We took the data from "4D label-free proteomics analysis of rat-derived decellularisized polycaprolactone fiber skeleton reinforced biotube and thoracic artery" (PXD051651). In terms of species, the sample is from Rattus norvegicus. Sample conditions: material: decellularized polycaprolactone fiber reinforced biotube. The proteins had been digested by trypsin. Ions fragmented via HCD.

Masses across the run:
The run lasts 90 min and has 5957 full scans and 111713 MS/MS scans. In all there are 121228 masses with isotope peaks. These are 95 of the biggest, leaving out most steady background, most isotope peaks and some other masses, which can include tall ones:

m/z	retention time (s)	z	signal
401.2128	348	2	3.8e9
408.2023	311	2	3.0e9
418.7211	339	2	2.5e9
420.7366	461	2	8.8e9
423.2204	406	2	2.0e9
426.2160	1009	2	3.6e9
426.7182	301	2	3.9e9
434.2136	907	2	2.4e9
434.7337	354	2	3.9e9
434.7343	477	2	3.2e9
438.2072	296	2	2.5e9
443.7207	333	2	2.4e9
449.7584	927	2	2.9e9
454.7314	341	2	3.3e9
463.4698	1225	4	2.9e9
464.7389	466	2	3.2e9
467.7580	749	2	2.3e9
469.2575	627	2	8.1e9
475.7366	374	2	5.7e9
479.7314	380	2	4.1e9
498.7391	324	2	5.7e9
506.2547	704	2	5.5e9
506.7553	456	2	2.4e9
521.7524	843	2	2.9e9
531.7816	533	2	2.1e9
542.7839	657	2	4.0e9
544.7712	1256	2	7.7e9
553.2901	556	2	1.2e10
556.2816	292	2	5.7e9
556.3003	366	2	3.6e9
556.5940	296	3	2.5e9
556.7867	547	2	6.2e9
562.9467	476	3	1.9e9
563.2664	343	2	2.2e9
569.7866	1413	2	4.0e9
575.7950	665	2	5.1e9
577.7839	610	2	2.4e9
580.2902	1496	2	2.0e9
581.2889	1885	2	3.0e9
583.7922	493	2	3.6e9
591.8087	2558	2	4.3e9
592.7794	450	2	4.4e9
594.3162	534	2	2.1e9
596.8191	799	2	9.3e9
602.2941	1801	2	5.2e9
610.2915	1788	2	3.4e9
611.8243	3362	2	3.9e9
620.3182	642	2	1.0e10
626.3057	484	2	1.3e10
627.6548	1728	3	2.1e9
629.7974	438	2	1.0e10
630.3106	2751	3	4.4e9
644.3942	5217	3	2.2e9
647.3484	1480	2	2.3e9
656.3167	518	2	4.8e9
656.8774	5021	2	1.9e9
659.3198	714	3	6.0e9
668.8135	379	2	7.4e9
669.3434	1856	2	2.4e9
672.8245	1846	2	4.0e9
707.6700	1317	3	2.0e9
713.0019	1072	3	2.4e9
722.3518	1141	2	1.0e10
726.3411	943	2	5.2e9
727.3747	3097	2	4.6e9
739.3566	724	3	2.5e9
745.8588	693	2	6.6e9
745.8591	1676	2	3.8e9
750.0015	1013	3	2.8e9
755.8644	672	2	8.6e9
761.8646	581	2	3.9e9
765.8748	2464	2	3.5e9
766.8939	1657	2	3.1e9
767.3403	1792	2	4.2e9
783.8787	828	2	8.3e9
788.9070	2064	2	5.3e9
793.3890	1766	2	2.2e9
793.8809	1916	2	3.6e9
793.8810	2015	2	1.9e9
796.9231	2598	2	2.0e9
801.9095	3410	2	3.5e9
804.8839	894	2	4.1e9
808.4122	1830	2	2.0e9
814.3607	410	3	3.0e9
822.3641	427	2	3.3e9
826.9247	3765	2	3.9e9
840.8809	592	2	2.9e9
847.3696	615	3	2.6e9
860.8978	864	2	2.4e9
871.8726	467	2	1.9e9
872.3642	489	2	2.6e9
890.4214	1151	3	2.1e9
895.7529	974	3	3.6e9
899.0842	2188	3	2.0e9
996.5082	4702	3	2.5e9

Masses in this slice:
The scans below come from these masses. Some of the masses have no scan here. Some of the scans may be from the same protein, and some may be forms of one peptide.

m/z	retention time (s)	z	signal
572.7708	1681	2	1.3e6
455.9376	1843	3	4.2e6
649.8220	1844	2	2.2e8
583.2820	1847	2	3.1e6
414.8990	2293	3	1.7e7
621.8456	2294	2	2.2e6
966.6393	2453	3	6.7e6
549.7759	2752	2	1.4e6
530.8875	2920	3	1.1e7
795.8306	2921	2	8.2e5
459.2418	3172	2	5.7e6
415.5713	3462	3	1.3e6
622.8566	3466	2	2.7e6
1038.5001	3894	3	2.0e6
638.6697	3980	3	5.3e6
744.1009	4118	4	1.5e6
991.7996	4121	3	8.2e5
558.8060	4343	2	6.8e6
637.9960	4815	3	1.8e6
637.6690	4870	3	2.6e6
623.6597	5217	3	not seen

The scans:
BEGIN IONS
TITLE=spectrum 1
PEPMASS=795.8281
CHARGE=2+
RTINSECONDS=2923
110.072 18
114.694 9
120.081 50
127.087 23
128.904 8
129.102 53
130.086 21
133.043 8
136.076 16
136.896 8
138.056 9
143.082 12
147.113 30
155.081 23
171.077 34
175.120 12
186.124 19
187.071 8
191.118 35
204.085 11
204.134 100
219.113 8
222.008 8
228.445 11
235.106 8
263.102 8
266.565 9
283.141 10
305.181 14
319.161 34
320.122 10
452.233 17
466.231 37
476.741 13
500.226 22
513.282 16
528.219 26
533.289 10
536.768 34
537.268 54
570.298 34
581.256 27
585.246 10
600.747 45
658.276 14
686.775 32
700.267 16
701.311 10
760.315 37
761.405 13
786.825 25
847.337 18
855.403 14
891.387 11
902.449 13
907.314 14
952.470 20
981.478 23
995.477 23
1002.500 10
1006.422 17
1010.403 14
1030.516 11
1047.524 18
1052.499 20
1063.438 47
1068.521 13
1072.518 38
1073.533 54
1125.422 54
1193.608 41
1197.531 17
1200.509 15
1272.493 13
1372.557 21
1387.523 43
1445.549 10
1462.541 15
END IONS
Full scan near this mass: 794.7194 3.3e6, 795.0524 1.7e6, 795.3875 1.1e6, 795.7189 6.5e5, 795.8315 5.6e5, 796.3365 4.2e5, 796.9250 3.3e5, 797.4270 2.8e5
Proposed peptide: AFGDHGDFYDFDGK
Match confidence: 99%
Close rivals: n/a
Fragment ions: 147.113 = y1, 204.134 = y2, 319.161 = y3, 466.231 = y4, 581.256 = y5, 891.387 = y7, 1006.422 = y8, 1063.438 = y9, 1200.509 = y10, 600.747 = y10(2+), 1372.557 = y12, 686.775 = y12(2+), 760.315 = y13(2+), 219.113 = b2, 528.219 = b5, 585.246 = b6, 700.267 = b7, 847.337 = b8, 1010.403 = b9, 1125.422 = b10, 1272.493 = b11, 1387.523 = b12, 129.102 = y1-18, 130.086 = y1-17, 186.124 = y2-18, 191.118 = a2, 500.226 = a5, 786.825 = parent-18(2+), 235.106 = internal-DF-28, 263.102 = internal-DF, 320.122 = internal-FGD, 110.072 = Imm-H, 120.081 = Imm-F, 136.076 = Imm-Y

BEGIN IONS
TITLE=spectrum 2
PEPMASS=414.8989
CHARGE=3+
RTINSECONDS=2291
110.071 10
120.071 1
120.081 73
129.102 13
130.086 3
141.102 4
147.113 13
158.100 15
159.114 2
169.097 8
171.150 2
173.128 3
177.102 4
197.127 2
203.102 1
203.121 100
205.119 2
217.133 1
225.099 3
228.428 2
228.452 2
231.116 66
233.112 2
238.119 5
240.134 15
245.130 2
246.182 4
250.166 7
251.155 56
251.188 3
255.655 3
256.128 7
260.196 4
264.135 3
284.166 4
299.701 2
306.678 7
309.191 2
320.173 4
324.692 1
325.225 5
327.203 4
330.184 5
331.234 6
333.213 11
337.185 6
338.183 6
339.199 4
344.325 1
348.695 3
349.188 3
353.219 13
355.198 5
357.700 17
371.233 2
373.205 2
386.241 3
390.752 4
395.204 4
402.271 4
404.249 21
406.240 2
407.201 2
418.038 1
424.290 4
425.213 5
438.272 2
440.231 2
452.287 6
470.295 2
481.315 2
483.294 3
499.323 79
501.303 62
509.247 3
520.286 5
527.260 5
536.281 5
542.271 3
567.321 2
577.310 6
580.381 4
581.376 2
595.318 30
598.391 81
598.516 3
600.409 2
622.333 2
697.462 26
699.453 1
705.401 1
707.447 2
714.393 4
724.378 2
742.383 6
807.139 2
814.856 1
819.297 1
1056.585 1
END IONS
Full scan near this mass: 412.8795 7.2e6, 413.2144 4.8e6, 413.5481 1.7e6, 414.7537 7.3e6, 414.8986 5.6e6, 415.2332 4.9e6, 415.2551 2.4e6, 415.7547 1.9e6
Proposed peptide: SIHSLGFPASVK
Match confidence: 99%
Close rivals: n/a
Fragment ions: 147.113 = y1, 246.182 = y2, 333.213 = y3, 404.249 = y4, 501.303 = y5, 251.155 = y5(2+), 324.692 = y6(2+), 705.401 = y7, 338.183 = b3, 425.213 = b4, 595.318 = b6, 742.383 = b7, 129.102 = y1-18, 130.086 = y1-17, 386.241 = y4-18, 483.294 = y5-18, 320.173 = b3-18, 407.201 = b4-18, 520.286 = b5-18, 577.310 = b6-18, 724.378 = b7-18, 173.128 = a2, 567.321 = a6, 714.393 = a7, 238.119 = internal-PAS-18, 256.128 = internal-PAS, 355.198 = internal-PASV, 395.204 = internal-HSLG, 110.071 = Imm-H, 120.081 = Imm-F
Probably mixed in: MVVPAALK, charge 2, m/z 414.75; its peaks: 231.116 = b2, 260.196 = y2, 330.184 = b3, 331.234 = y3, 402.271 = y4, 499.323 = y5, 598.391 = y6, 697.462 = y7

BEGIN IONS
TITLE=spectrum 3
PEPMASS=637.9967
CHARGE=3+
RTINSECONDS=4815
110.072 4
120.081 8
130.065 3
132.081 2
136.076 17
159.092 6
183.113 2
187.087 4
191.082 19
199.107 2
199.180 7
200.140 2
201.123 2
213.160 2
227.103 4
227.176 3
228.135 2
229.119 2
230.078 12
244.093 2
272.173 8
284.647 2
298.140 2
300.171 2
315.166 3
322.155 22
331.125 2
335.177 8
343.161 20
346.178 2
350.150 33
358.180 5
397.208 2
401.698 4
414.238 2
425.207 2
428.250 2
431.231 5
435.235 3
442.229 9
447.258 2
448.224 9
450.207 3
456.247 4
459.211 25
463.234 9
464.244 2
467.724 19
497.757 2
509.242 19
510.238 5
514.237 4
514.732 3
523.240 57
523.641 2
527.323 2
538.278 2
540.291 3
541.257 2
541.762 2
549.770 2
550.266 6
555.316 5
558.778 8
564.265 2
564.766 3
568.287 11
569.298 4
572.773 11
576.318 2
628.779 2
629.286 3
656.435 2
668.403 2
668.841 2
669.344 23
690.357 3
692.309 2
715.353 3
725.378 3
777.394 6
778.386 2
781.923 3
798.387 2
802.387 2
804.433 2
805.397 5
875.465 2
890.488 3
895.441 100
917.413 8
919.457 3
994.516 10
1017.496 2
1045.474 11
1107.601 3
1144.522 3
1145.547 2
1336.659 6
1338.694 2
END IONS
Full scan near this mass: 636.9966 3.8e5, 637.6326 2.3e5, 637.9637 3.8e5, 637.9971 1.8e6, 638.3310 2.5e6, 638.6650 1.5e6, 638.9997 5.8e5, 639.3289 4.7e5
Proposed peptide: YWLINN(deam)LVPEPHYPR
Match confidence: 80%
Close rivals: YWLIN(deam)NLVPEPHYPR - 15%
The fragments leave the site open.
Fragment ions for the first candidate: 272.173 = y2, 435.235 = y3, 669.344 = y5, 335.177 = y5(2+), 798.387 = y6, 895.441 = y7, 448.224 = y7(2+), 994.516 = y8, 497.757 = y8(2+), 1107.601 = y9, 1336.659 = y11, 668.841 = y11(2+), 725.378 = y12(2+), 781.923 = y13(2+), 350.150 = b2, 463.234 = b3, 576.318 = b4, 690.357 = b5, 805.397 = b6, 322.155 = a2, 777.394 = a6, 199.107 = internal-PE-28, 199.180 = internal-LI-28, 200.140 = internal-IN-28, 201.123 = internal-N(deam)L-28, 213.160 = internal-LV, 227.103 = internal-PE, 227.176 = internal-LI, 228.135 = internal-IN, 229.119 = internal-N(deam)L, 230.078 = internal-NN(deam), 300.171 = internal-WL, 343.161 = internal-INN(deam), 442.229 = internal-NN(deam)LV, 456.247 = internal-LINN(deam), 110.072 = Imm-H, 136.076 = Imm-Y, 159.092 = Imm-W

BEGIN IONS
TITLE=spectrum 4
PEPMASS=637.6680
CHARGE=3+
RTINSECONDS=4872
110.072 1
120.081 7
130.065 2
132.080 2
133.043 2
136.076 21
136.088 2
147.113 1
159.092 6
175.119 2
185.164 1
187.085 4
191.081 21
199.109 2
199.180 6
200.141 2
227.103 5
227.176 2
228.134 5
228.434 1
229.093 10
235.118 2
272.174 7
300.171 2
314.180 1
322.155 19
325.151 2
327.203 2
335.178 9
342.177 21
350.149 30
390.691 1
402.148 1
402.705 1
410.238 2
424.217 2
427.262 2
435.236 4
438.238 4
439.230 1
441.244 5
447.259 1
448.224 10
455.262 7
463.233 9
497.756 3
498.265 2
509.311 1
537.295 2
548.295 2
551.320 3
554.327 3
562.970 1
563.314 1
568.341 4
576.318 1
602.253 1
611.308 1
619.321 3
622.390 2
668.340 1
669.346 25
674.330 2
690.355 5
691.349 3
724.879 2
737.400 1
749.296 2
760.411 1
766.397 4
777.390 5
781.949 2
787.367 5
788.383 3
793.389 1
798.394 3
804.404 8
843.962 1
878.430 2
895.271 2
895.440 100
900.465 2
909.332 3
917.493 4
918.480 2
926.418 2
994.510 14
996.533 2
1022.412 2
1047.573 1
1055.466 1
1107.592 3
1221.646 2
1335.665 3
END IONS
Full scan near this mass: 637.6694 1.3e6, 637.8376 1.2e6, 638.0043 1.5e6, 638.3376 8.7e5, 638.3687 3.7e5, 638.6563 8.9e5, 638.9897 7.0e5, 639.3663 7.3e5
Proposed peptide: YWLINNLVPEPHYPR
Match confidence: 99%
Close rivals: n/a
Fragment ions: 175.119 = y1, 272.174 = y2, 435.236 = y3, 669.346 = y5, 335.178 = y5(2+), 798.394 = y6, 895.440 = y7, 448.224 = y7(2+), 994.510 = y8, 497.756 = y8(2+), 1107.592 = y9, 1221.646 = y10, 1335.665 = y11, 668.340 = y11(2+), 724.879 = y12(2+), 350.149 = b2, 463.233 = b3, 576.318 = b4, 690.355 = b5, 804.404 = b6, 917.493 = b7, 390.691 = y6-18(2+), 878.430 = y7-17, 787.367 = b6-17, 900.465 = b7-17, 322.155 = a2, 199.109 = internal-PE-28, 199.180 = internal-LI-28, 200.141 = internal-IN-28, 227.103 = internal-PE, 227.176 = internal-LI, 228.134 = internal-IN, 229.093 = internal-NN, 235.118 = internal-PH, 300.171 = internal-WL, 327.203 = internal-NLV, 342.177 = internal-INN, 441.244 = internal-NNLV, 455.262 = internal-LINN, 110.072 = Imm-H, 136.076 = Imm-Y, 159.092 = Imm-W

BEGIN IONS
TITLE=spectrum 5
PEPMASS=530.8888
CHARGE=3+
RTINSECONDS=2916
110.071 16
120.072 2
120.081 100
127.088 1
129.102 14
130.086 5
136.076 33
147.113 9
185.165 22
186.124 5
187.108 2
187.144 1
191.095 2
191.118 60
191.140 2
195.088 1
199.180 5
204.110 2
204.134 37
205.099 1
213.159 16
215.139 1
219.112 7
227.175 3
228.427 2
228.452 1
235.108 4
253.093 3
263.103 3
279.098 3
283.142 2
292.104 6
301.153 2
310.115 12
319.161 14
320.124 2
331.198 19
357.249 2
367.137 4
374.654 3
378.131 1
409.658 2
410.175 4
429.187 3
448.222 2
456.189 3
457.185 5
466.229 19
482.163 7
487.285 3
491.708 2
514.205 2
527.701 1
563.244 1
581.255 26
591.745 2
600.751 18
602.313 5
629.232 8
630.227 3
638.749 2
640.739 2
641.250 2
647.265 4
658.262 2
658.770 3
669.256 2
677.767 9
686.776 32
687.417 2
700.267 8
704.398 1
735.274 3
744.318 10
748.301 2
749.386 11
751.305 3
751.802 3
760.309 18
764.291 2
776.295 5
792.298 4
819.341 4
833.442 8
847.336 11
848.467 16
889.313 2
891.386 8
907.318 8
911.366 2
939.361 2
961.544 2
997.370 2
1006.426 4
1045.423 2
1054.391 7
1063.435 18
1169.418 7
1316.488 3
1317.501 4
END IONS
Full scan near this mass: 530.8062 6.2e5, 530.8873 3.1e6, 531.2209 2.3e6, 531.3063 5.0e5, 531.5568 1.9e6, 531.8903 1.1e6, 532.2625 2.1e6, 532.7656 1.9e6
Same neutral mass as scan 1, in a different charge state and at about the same time. Shared peaks include scan 1's y3, y4, y5, y7, y9, y10(2+), y12(2+) and y13(2+).
Proposed peptide: AFGDHGDFYDFDGK
Match confidence: 99%
Close rivals: n/a
Fragment ions: 147.113 = y1, 204.134 = y2, 319.161 = y3, 466.229 = y4, 581.255 = y5, 744.318 = y6, 891.386 = y7, 1063.435 = y9, 600.751 = y10(2+), 658.262 = y11(2+), 686.776 = y12(2+), 760.309 = y13(2+), 219.112 = b2, 700.267 = b7, 847.336 = b8, 129.102 = y1-18, 130.086 = y1-17, 186.124 = y2-18, 187.108 = y2-17, 301.153 = y3-18, 448.222 = y4-18, 563.244 = y5-18, 1045.423 = y9-18, 591.745 = y10-18(2+), 677.767 = y12-18(2+), 751.305 = y13-18(2+), 751.802 = y13-17(2+), 191.118 = a2, 819.341 = a8, 195.088 = internal-HG, 205.099 = internal-FG, 235.108 = internal-DF-28, 253.093 = internal-DH, 263.103 = internal-DF, 279.098 = internal-YD, 310.115 = internal-GDH, 320.124 = internal-FGD, 367.137 = internal-GDHG, 378.131 = internal-DFD, 457.185 = internal-FGDH, 110.071 = Imm-H, 120.081 = Imm-F, 136.076 = Imm-Y

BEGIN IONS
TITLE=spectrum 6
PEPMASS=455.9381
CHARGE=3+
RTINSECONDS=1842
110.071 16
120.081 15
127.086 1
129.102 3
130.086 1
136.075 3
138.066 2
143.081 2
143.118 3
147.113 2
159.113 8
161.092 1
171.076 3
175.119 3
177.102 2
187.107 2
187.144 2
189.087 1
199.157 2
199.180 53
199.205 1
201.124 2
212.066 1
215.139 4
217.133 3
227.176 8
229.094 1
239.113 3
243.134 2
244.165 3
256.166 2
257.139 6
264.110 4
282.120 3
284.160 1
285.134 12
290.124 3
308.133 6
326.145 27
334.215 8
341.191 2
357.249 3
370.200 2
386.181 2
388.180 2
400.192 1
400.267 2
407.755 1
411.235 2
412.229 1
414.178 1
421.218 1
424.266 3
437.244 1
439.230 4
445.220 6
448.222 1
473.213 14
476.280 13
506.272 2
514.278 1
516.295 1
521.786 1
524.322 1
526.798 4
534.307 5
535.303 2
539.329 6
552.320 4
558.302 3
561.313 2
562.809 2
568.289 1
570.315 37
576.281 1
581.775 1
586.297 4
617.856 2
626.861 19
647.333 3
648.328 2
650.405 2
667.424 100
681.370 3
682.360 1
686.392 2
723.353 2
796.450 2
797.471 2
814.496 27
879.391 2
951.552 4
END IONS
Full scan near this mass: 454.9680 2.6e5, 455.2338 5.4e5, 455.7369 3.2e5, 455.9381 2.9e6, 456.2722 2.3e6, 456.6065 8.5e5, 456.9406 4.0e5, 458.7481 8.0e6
Proposed peptide: LISTHFPGIRPK
Match confidence: 99%
Close rivals: n/a
Fragment ions: 147.113 = y1, 244.165 = y2, 400.267 = y3, 667.424 = y6, 334.215 = y6(2+), 814.496 = y7, 407.755 = y7(2+), 951.552 = y8, 476.280 = y8(2+), 526.798 = y9(2+), 570.315 = y10(2+), 626.861 = y11(2+), 227.176 = b2, 552.320 = b5, 796.450 = b7, 129.102 = y1-18, 130.086 = y1-17, 650.405 = y6-17, 797.471 = y7-17, 561.313 = y10-18(2+), 617.856 = y11-18(2+), 534.307 = b5-18, 681.370 = b6-18, 341.191 = b6-18(2+), 199.180 = a2, 524.322 = a5, 161.092 = internal-ST-28, 171.076 = internal-ST-18, 189.087 = internal-ST, 201.124 = internal-IS, 239.113 = internal-TH, 257.139 = internal-HF-28, 285.134 = internal-HF, 308.133 = internal-STH-18, 326.145 = internal-STH, 386.181 = internal-THF, 424.266 = internal-PGIR, 439.230 = internal-ISTH, 473.213 = internal-STHF, 110.071 = Imm-H, 120.081 = Imm-F

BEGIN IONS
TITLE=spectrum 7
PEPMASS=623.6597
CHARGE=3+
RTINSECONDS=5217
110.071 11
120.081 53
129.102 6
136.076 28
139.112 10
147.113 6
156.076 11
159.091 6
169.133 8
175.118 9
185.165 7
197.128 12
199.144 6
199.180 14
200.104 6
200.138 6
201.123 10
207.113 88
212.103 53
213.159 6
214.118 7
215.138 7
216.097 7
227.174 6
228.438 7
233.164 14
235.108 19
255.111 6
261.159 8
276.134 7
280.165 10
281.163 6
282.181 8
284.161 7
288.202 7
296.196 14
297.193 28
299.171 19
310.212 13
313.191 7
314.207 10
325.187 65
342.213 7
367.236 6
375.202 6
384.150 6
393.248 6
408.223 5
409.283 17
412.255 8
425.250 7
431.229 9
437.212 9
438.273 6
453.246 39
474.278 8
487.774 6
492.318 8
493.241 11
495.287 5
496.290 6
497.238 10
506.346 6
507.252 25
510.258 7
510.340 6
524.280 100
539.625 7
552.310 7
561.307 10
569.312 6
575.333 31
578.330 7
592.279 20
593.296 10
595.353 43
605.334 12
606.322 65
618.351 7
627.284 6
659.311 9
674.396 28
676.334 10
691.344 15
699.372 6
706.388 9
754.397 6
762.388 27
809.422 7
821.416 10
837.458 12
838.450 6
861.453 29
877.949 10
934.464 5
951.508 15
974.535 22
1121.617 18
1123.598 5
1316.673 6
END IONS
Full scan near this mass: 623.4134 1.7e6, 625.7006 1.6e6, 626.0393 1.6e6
Proposed peptide: SFQGTNLFLVAVHELGH
Match confidence: 99%
Close rivals: n/a
Fragment ions: 156.076 = y1, 592.279 = y5, 691.344 = y6, 762.388 = y7, 861.453 = y8, 431.229 = y8(2+), 974.535 = y9, 487.774 = y9(2+), 1121.617 = y10, 561.307 = y10(2+), 235.108 = b2, 437.212 = y4-18, 552.310 = y10-18(2+), 809.422 = y15-17(2+), 699.372 = b13-17(2+), 207.113 = a2, 375.202 = internal-NLF, 110.071 = Imm-H, 120.081 = Imm-F

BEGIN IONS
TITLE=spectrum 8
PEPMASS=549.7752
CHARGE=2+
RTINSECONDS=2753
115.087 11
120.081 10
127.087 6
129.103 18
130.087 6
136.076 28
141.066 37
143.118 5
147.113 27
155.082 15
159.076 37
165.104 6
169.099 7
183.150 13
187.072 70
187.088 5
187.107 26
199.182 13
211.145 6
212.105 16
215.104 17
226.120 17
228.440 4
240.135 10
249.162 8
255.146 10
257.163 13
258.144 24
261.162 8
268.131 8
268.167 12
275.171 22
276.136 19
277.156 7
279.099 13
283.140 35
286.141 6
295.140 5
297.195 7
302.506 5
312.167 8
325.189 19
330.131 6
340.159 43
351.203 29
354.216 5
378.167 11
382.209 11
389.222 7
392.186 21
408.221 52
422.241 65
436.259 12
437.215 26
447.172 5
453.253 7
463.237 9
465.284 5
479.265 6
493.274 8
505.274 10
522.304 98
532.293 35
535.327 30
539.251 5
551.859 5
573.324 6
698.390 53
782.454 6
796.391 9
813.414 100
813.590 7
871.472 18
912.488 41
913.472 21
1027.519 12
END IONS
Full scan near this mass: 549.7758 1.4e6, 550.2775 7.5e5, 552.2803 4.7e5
Proposed peptide: ADVDYIFQK
Match confidence: 99%
Close rivals: n/a
Fragment ions: 147.113 = y1, 275.171 = y2, 422.241 = y3, 535.327 = y4, 268.167 = y4(2+), 698.390 = y5, 813.414 = y6, 912.488 = y7, 1027.519 = y8, 187.072 = b2, 286.141 = b3, 129.103 = y1-18, 130.087 = y1-17, 257.163 = y2-18, 796.391 = y6-17, 268.131 = b3-18, 159.076 = a2, 258.144 = a3, 330.131 = internal-DVD, 378.167 = internal-VDY, 389.222 = internal-IFQ, 392.186 = internal-DYI, 539.251 = internal-DYIF, 120.081 = Imm-F, 136.076 = Imm-Y

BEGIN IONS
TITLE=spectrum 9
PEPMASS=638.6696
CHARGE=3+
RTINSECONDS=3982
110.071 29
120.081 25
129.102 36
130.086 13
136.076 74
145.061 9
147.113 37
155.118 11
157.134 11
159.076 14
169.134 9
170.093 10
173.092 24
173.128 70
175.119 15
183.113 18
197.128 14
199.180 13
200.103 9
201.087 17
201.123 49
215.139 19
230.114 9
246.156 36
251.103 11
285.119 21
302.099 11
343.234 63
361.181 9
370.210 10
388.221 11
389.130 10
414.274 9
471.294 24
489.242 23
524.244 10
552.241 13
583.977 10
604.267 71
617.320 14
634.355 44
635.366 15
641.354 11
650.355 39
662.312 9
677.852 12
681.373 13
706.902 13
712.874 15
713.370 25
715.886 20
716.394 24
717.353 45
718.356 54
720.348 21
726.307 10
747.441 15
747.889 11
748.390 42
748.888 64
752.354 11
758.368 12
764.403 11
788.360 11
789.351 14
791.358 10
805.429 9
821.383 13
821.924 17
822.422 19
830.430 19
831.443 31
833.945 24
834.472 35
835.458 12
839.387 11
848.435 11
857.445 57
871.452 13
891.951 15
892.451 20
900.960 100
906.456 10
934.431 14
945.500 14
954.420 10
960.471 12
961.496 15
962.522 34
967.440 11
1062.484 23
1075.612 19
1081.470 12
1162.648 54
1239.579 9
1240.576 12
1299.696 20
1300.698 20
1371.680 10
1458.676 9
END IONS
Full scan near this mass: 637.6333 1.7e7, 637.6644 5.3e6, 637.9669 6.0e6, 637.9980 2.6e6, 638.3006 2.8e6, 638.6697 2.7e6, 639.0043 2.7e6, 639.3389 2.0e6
Proposed peptide: LSADDIHSIQSLYGAPVK
Match confidence: 99%
Close rivals: n/a
Fragment ions: 147.113 = y1, 343.234 = y3, 414.274 = y4, 471.294 = y5, 634.355 = y6, 747.441 = y7, 834.472 = y8, 962.522 = y9, 1075.612 = y10, 1162.648 = y11, 1299.696 = y12, 650.355 = y12(2+), 706.902 = y13(2+), 764.403 = y14(2+), 821.924 = y15(2+), 857.445 = y16(2+), 900.960 = y17(2+), 201.123 = b2, 752.354 = b7, 839.387 = b8, 129.102 = y1-18, 130.086 = y1-17, 945.500 = y9-17, 641.354 = y12-18(2+), 848.435 = y16-18(2+), 891.951 = y17-18(2+), 892.451 = y17-17(2+), 183.113 = b2-18, 821.383 = b8-18, 173.128 = a2, 159.076 = internal-SA, 169.134 = internal-PV-28, 197.128 = internal-PV, 302.099 = internal-ADD, 389.130 = internal-SADD, 110.071 = Imm-H, 136.076 = Imm-Y, 822.422 = y15(2+) M+1, 1300.698 = y12 M+1

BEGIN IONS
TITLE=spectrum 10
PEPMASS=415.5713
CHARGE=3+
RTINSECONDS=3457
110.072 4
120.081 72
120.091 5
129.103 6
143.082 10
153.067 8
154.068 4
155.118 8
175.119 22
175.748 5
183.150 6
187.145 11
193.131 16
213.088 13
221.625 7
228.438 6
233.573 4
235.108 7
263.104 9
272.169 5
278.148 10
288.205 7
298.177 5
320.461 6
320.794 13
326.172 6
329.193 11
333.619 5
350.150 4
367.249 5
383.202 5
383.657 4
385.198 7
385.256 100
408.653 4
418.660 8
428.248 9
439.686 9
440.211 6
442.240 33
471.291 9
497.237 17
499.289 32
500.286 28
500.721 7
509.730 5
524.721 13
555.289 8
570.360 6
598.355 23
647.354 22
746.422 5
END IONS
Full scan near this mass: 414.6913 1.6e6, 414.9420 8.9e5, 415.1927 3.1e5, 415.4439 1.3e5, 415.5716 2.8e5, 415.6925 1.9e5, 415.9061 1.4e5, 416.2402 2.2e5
Proposed peptide: KIDAAVFDPLR
Match confidence: 99%
Close rivals: n/a
Fragment ions: 175.119 = y1, 288.205 = y2, 385.256 = y3, 193.131 = y3(2+), 500.286 = y4, 647.354 = y5, 746.422 = y6, 428.248 = b4, 499.289 = b5, 598.355 = b6, 367.249 = y3-18, 471.291 = a5, 570.360 = a6, 143.082 = internal-AA, 213.088 = internal-DP, 235.108 = internal-FD-28, 263.104 = internal-FD, 326.172 = internal-DPL, 120.081 = Imm-F

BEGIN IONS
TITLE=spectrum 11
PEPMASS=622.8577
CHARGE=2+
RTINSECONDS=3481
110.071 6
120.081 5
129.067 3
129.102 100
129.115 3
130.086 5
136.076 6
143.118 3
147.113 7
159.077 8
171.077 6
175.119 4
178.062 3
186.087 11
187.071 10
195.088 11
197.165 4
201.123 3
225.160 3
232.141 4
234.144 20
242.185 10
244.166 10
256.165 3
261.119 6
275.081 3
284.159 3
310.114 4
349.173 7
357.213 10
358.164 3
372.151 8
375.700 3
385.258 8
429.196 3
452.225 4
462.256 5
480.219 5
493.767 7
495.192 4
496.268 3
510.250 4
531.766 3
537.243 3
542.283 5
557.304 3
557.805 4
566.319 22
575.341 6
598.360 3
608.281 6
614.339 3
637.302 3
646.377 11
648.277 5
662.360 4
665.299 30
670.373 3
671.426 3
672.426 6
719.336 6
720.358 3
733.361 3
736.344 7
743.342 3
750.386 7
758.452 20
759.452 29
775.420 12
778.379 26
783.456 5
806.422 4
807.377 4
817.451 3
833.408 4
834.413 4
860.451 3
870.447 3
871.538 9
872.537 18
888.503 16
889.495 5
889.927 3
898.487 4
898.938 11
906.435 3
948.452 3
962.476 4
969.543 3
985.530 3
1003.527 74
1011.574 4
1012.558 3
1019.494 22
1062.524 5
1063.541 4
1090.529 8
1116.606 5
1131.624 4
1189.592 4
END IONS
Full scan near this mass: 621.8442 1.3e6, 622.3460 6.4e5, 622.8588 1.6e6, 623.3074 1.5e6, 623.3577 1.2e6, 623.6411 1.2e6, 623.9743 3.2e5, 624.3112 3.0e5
The same neutral mass as scan 10, in a different charge state and at about the same time. Recurring here: scan 10's b6, y1 and y3.
Proposed peptide: KIDAAVFDPLR
Match confidence: 90%
Close rivals: n/a
Fragment ions: 175.119 = y1, 385.258 = y3, 817.451 = y7, 888.503 = y8, 1003.527 = y9, 1116.606 = y10, 242.185 = b2, 357.213 = b3, 598.360 = b6, 860.451 = b8, 225.160 = b2-17, 614.339 = parent-17(2+), 120.081 = Imm-F, 129.115 = Imm-R

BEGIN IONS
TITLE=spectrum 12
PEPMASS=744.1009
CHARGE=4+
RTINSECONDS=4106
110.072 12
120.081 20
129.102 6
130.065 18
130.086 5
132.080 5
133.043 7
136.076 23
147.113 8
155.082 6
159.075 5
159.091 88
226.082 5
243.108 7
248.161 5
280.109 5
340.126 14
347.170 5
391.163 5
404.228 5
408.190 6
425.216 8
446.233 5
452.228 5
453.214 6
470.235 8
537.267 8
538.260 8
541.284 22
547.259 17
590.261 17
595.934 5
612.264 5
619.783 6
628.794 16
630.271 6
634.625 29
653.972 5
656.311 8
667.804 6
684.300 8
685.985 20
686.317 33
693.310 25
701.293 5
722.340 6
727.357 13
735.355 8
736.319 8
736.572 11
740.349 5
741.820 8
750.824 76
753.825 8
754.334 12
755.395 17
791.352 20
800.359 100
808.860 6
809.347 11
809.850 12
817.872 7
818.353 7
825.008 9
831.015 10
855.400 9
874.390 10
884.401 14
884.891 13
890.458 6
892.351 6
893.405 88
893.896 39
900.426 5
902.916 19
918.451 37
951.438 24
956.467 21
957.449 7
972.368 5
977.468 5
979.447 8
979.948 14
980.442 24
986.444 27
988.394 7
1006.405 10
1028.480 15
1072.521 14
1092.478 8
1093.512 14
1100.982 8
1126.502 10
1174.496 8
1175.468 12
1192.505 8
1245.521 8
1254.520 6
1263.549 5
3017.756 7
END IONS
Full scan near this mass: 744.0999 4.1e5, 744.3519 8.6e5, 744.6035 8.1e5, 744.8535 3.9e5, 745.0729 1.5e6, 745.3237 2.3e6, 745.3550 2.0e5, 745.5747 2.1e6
Proposed peptide: GGTLAHAFYPGPGIQGDAHFDEAETWTK
Match confidence: 99%
Close rivals: n/a
Fragment ions: 147.113 = y1, 248.161 = y2, 735.355 = y6, 979.447 = y8, 1126.502 = y9, 1263.549 = y10, 667.804 = y11(2+), 753.825 = y13(2+), 817.872 = y14(2+), 874.390 = y15(2+), 902.916 = y16(2+), 951.438 = y17(2+), 634.625 = y17(3+), 979.948 = y18(2+), 1028.480 = y19(2+), 685.985 = y19(3+), 740.349 = y20(3+), 537.267 = b6, 755.395 = b8, 918.451 = b9, 1072.521 = b11, 129.102 = y1-18, 130.086 = y1-17, 808.860 = y14-18(2+), 809.347 = y14-17(2+), 893.896 = y16-18(2+), 1100.982 = y20-18(2+), 900.426 = b9-18, 890.458 = a9, 408.190 = internal-FYP, 110.072 = Imm-H, 120.081 = Imm-F, 136.076 = Imm-Y, 159.091 = Imm-W, 686.317 = y19(3+) M+1, 809.850 = y14-17(2+) M+1, 980.442 = y18(2+) M+1
Probably mixed in: QNNIC(cam)FDNWWVDEYHTQADHSAAR, charge 4, m/z 745.07; its peaks: 243.108 = b2, 404.228 = y4, 470.235 = b4, 541.284 = y5, 630.271 = b5, 656.311 = y6, 1006.405 = b8, 1093.512 = y10

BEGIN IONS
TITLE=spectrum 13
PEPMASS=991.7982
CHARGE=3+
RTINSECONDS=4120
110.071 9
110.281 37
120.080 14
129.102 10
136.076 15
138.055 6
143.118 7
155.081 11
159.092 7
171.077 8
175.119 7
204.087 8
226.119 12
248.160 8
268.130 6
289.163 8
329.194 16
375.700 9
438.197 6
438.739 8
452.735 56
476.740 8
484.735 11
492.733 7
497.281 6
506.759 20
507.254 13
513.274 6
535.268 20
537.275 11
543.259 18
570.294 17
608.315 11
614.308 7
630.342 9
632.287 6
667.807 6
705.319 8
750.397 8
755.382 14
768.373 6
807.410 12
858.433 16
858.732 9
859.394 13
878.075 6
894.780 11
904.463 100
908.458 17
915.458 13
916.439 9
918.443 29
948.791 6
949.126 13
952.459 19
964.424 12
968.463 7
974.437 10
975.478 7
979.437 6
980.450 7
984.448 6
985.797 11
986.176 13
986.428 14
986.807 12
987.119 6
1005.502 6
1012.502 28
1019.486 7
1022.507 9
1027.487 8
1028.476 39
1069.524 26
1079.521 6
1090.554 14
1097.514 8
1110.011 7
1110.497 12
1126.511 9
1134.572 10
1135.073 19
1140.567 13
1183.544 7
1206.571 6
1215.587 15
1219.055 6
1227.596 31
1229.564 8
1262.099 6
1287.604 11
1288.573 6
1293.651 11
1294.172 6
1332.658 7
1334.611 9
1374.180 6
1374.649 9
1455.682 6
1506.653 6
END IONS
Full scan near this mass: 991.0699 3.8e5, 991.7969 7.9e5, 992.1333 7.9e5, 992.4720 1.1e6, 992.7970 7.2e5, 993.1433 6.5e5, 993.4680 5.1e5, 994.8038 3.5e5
The same neutral mass as scan 12, in a different charge state and at about the same time. Shared peaks include that scan's b6, b8, b9, y2, y8, y9, y11(2+) and y19(2+).
Proposed peptide: GGTLAHAFYPGPGIQGDAHFDEAETWTK
Match confidence: 90%
Close rivals: n/a
Fragment ions: 248.160 = y2, 979.437 = y8, 1126.511 = y9, 632.287 = y10(2+), 1334.611 = y11, 667.807 = y11(2+), 1506.653 = y13, 1028.476 = y19(2+), 1110.011 = y20(2+), 1183.544 = y21(2+), 1219.055 = y22(2+), 1287.604 = y23(2+), 537.275 = b6, 608.315 = b7, 755.382 = b8, 918.443 = b9, 129.102 = y1-18, 1019.486 = y19-18(2+), 985.797 = parent-18(3+), 110.071 = Imm-H, 120.080 = Imm-F, 136.076 = Imm-Y, 159.092 = Imm-W

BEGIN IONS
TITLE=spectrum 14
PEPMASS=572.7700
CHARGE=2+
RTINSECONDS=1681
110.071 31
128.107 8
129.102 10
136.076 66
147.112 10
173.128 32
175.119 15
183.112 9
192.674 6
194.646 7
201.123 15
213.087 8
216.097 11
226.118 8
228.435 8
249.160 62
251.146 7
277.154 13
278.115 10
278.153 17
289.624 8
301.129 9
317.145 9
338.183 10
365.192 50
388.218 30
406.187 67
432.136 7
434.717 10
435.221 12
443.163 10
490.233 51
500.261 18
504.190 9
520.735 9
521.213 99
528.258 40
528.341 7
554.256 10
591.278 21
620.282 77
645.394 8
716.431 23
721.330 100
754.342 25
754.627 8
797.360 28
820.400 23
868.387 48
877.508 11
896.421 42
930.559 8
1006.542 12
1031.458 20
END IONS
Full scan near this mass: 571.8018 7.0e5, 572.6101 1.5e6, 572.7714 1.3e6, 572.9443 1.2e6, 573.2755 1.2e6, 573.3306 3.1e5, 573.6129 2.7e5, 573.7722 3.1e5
Proposed peptide: IYNYTPDMK
Match confidence: 99%
Close rivals: n/a
Fragment ions: 147.112 = y1, 278.153 = y2, 490.233 = y4, 591.278 = y5, 754.342 = y6, 868.387 = y7, 1031.458 = y8, 277.154 = b2, 554.256 = b4, 129.102 = y1-18, 249.160 = a2, 136.076 = Imm-Y

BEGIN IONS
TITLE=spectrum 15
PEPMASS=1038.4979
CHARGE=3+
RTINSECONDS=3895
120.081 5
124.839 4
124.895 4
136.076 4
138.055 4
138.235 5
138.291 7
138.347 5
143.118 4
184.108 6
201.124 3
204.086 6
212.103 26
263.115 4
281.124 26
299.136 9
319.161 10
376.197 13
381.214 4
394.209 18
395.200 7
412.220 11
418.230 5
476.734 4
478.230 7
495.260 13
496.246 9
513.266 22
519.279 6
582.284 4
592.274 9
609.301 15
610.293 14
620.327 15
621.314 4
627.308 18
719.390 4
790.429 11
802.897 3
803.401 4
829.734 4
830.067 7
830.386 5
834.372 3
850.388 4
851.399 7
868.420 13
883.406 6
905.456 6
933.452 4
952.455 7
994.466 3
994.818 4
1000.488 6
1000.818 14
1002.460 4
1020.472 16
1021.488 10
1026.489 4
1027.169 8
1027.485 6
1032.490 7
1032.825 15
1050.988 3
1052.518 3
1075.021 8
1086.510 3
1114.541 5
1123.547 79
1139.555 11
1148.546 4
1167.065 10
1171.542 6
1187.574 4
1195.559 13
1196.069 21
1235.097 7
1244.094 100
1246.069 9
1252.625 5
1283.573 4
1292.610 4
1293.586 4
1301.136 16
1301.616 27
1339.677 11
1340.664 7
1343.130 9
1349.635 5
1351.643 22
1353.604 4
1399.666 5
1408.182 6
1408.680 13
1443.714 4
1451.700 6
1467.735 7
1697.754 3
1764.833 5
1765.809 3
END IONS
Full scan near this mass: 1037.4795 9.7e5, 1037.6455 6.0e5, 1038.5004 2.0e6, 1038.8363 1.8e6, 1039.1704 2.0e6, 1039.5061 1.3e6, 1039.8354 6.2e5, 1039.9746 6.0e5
Proposed peptide: NPSLTNPGSPPSTVC(cam)HQSLSFDAVTTVGDK
Match confidence: 99%
Close rivals: n/a
Fragment ions: 319.161 = y3, 418.230 = y4, 519.279 = y5, 620.327 = y6, 719.390 = y7, 790.429 = y8, 905.456 = y9, 1052.518 = y10, 1139.555 = y11, 1252.625 = y12, 1339.677 = y13, 1467.735 = y14, 802.897 = y15(2+), 1764.833 = y16, 1026.489 = y19(2+), 1075.021 = y20(2+), 1123.547 = y21(2+), 1167.065 = y22(2+), 1195.559 = y23(2+), 1244.094 = y24(2+), 1301.136 = y25(2+), 1351.643 = y26(2+), 1408.182 = y27(2+), 1451.700 = y28(2+), 1000.488 = y29(3+), 212.103 = b2, 299.136 = b3, 412.220 = b4, 513.266 = b5, 627.308 = b6, 868.420 = b9, 1114.541 = y21-18(2+), 1235.097 = y24-18(2+), 1292.610 = y25-17(2+), 1343.130 = y26-17(2+), 1399.666 = y27-17(2+), 281.124 = b3-18, 394.209 = b4-18, 395.200 = b4-17, 495.260 = b5-18, 496.246 = b5-17, 609.301 = b6-18, 610.293 = b6-17, 851.399 = b9-17, 184.108 = a2, 1032.490 = parent-18(3+), 1032.825 = parent-17(3+), 201.124 = internal-SL, 120.081 = Imm-F, 803.401 = y15(2+) M+1, 1000.818 = y29(3+) M+1, 1196.069 = y23(2+) M+1, 1408.680 = y27(2+) M+1

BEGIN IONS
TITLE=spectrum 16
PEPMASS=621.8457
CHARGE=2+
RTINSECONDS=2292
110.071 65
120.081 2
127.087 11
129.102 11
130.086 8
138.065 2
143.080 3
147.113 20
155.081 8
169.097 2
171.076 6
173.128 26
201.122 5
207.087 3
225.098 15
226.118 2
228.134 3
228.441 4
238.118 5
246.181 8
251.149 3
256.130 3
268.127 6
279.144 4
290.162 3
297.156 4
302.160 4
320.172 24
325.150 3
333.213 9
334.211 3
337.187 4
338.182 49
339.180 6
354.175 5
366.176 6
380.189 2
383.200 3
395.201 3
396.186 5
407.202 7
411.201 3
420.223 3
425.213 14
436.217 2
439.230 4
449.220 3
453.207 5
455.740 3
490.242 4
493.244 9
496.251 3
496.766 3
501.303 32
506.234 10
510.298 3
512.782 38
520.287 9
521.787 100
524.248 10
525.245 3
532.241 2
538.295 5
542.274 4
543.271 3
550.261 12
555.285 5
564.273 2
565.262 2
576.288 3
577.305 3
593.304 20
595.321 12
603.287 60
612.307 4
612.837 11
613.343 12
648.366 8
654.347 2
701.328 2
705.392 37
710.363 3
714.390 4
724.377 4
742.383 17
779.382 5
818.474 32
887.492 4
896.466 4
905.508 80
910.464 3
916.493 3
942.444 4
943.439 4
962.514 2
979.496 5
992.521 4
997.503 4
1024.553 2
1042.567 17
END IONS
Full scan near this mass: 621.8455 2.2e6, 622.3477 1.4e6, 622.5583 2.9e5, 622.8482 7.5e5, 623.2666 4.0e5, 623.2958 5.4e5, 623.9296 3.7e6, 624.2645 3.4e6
Same neutral mass as scan 2, in a different charge state and at about the same time. Shared peaks include scan 2's b4, b6, b7, y1, y2, y3, y5 and y7.
Proposed peptide: SIHSLGFPASVK
Match confidence: 99%
Close rivals: n/a
Fragment ions: 147.113 = y1, 246.181 = y2, 333.213 = y3, 501.303 = y5, 648.366 = y6, 705.392 = y7, 818.474 = y8, 905.508 = y9, 1042.567 = y10, 521.787 = y10(2+), 201.122 = b2, 338.182 = b3, 425.213 = b4, 538.295 = b5, 595.321 = b6, 742.383 = b7, 420.223 = b8(2+), 910.464 = b9, 455.740 = b9(2+), 997.503 = b10, 129.102 = y1-18, 130.086 = y1-17, 887.492 = y9-18, 1024.553 = y10-18, 512.782 = y10-18(2+), 320.172 = b3-18, 407.202 = b4-18, 520.287 = b5-18, 577.305 = b6-18, 724.377 = b7-18, 979.496 = b10-18, 173.128 = a2, 714.390 = a7, 612.837 = parent-18(2+), 169.097 = internal-PA, 207.087 = internal-HS-18, 225.098 = internal-HS, 238.118 = internal-PAS-18, 251.149 = internal-IH, 256.130 = internal-PAS, 395.201 = internal-HSLG, 110.071 = Imm-H, 120.081 = Imm-F, 613.343 = parent-18(2+) M+1

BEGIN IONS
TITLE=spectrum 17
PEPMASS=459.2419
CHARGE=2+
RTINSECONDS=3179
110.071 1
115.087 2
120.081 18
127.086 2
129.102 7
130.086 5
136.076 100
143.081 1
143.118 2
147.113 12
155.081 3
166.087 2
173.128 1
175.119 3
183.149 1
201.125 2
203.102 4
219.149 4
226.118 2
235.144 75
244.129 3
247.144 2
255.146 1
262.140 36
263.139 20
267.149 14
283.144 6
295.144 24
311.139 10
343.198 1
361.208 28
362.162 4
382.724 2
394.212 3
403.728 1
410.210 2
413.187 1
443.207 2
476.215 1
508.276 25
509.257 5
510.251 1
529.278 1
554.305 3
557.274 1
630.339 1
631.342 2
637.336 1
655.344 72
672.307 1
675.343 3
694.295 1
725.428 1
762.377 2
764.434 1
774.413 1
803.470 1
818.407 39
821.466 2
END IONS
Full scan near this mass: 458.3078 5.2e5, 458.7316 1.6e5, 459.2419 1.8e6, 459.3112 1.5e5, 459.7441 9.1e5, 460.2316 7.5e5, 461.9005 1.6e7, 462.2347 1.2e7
Proposed peptide: VYFFVDK
Match confidence: 99%
Close rivals: n/a
Fragment ions: 147.113 = y1, 262.140 = y2, 361.208 = y3, 508.276 = y4, 655.344 = y5, 818.407 = y6, 263.139 = b2, 410.210 = b3, 557.274 = b4, 129.102 = y1-18, 130.086 = y1-17, 244.129 = y2-18, 343.198 = y3-18, 637.336 = y5-18, 235.144 = a2, 529.278 = a4, 219.149 = internal-FV-28, 247.144 = internal-FV, 267.149 = internal-FF-28, 283.144 = internal-YF-28, 295.144 = internal-FF, 311.139 = internal-YF, 394.212 = internal-FFV, 120.081 = Imm-F, 136.076 = Imm-Y

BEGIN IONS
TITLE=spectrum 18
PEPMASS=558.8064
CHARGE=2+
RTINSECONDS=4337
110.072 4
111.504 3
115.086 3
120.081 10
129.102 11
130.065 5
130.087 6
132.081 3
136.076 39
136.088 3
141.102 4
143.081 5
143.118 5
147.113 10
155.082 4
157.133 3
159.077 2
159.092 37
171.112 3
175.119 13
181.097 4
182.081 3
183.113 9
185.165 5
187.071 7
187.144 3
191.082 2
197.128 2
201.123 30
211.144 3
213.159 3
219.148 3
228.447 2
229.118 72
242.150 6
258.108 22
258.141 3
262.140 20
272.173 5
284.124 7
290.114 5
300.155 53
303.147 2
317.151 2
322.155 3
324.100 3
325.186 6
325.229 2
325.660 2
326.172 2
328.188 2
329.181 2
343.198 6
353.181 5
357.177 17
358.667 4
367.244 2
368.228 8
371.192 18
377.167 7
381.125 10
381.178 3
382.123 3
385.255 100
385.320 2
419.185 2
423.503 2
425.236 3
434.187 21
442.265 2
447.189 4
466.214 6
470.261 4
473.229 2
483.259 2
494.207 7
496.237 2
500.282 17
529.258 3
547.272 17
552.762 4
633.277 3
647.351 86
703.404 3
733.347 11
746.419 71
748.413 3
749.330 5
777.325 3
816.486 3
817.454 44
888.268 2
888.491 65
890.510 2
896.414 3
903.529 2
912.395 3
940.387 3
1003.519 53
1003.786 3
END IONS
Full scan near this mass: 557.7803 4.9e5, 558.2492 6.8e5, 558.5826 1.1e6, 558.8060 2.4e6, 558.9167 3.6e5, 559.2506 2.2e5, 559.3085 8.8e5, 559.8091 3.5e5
Compared with scan 10, this peptide measures about 128.09 Da lighter. Shared peaks include scan 10's y1, y3, y4, y5 and y6. Moved by the same mass: that scan's b4 to 300.155 (b3 here), b5 to 371.192 (b4 here), b6 to 470.261 (b5 here).
Proposed peptide: IDAAVFDPLR
Match confidence: 99%
Close rivals: n/a
Fragment ions: 175.119 = y1, 385.255 = y3, 500.282 = y4, 647.351 = y5, 746.419 = y6, 817.454 = y7, 888.491 = y8, 1003.519 = y9, 229.118 = b2, 300.155 = b3, 371.192 = b4, 470.261 = b5, 367.244 = y3-18, 368.228 = y3-17, 483.259 = y4-17, 353.181 = b4-18, 201.123 = a2, 343.198 = a4, 442.265 = a5, 115.086 = internal-AA-28, 143.081 = internal-AA, 143.118 = internal-AV-28, 159.077 = internal-DA-28, 171.112 = internal-AV, 187.071 = internal-DA, 211.144 = internal-PL, 242.150 = internal-AAV, 258.108 = internal-DAA, 326.172 = internal-DPL, 357.177 = internal-DAAV, 120.081 = Imm-F

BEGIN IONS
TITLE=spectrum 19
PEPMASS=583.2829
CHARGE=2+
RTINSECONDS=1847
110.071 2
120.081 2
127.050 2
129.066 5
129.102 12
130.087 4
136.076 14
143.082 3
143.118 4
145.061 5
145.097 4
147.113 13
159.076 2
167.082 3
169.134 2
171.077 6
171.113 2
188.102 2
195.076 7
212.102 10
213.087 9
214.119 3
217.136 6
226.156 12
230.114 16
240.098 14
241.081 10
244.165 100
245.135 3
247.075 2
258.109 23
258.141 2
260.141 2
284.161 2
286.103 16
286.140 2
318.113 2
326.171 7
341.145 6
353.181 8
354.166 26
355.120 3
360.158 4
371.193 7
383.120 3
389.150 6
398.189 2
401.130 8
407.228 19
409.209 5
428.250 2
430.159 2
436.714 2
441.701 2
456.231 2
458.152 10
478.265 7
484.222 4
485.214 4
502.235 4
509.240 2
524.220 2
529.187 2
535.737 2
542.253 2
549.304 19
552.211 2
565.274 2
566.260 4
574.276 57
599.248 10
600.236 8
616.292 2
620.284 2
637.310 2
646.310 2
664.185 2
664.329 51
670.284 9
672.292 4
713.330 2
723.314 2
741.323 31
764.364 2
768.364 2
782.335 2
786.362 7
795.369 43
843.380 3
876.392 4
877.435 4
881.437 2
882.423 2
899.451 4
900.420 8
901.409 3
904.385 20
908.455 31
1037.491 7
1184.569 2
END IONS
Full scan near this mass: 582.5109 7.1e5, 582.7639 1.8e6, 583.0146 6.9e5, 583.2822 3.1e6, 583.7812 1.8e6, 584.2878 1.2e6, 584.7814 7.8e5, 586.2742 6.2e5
Proposed peptide: QELMDAAYPK
Match confidence: 99%
Close rivals: n/a
Fragment ions: 147.113 = y1, 244.165 = y2, 407.228 = y3, 478.265 = y4, 549.304 = y5, 664.329 = y6, 795.369 = y7, 398.189 = y7(2+), 908.455 = y8, 1037.491 = y9, 258.109 = b2, 371.193 = b3, 502.235 = b4, 129.102 = y1-18, 130.087 = y1-17, 226.156 = y2-18, 240.098 = b2-18, 241.081 = b2-17, 353.181 = b3-18, 354.166 = b3-17, 484.222 = b4-18, 599.248 = b5-18, 600.236 = b5-17, 670.284 = b6-18, 741.323 = b7-18, 904.385 = b8-18, 230.114 = a2, 574.276 = parent-18(2+), 143.082 = internal-AA, 247.075 = internal-MD, 318.113 = internal-MDA, 360.158 = internal-LMD, 389.150 = internal-MDAA, 136.076 = Imm-Y

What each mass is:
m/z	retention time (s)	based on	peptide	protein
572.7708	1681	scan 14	IYNYTPDMK	Mmp12
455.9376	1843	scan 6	LISTHFPGIRPK	Mmp12
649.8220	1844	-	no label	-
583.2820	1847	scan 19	QELMDAAYPK	Mmp12
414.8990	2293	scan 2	SIHSLGFPASVK	Mmp12
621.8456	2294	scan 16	SIHSLGFPASVK	Mmp12
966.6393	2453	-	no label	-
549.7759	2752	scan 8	ADVDYIFQK	Mmp12
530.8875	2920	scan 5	AFGDHGDFYDFDGK	Mmp12
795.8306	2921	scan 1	AFGDHGDFYDFDGK	Mmp12
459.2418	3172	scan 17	VYFFVDK	Mmp12
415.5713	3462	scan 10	KIDAAVFDPLR	Mmp12
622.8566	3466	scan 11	KIDAAVFDPLR	Mmp12
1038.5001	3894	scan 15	NPSLTNPGSPPSTVC(cam)HQSLSFDAVTTVGDK	Mmp12
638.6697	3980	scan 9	LSADDIHSIQSLYGAPVK	Mmp12
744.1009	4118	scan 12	GGTLAHAFYPGPGIQGDAHFDEAETWTK	Mmp12
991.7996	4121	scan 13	GGTLAHAFYPGPGIQGDAHFDEAETWTK	Mmp12
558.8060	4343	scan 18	IDAAVFDPLR	Mmp12
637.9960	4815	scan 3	YWLINN(deam)LVPEPHYPR (site uncertain)	Mmp12
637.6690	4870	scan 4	YWLINNLVPEPHYPR	Mmp12
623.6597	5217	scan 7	SFQGTNLFLVAVHELGH	Mmp12

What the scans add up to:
- Scans 1, 2, 3, 4, 5, 6, 7, 8, 9, 10, 11, 12, 13, 14, 15, 16, 17, 18 and 19: 14 peptides of Macrophage metalloelastase (Mmp12, Q63341). These scans cover residues 114-122, 124-132, 160-218, 246-293, 348-385, 388-394 and 403-424 of its 465 residues.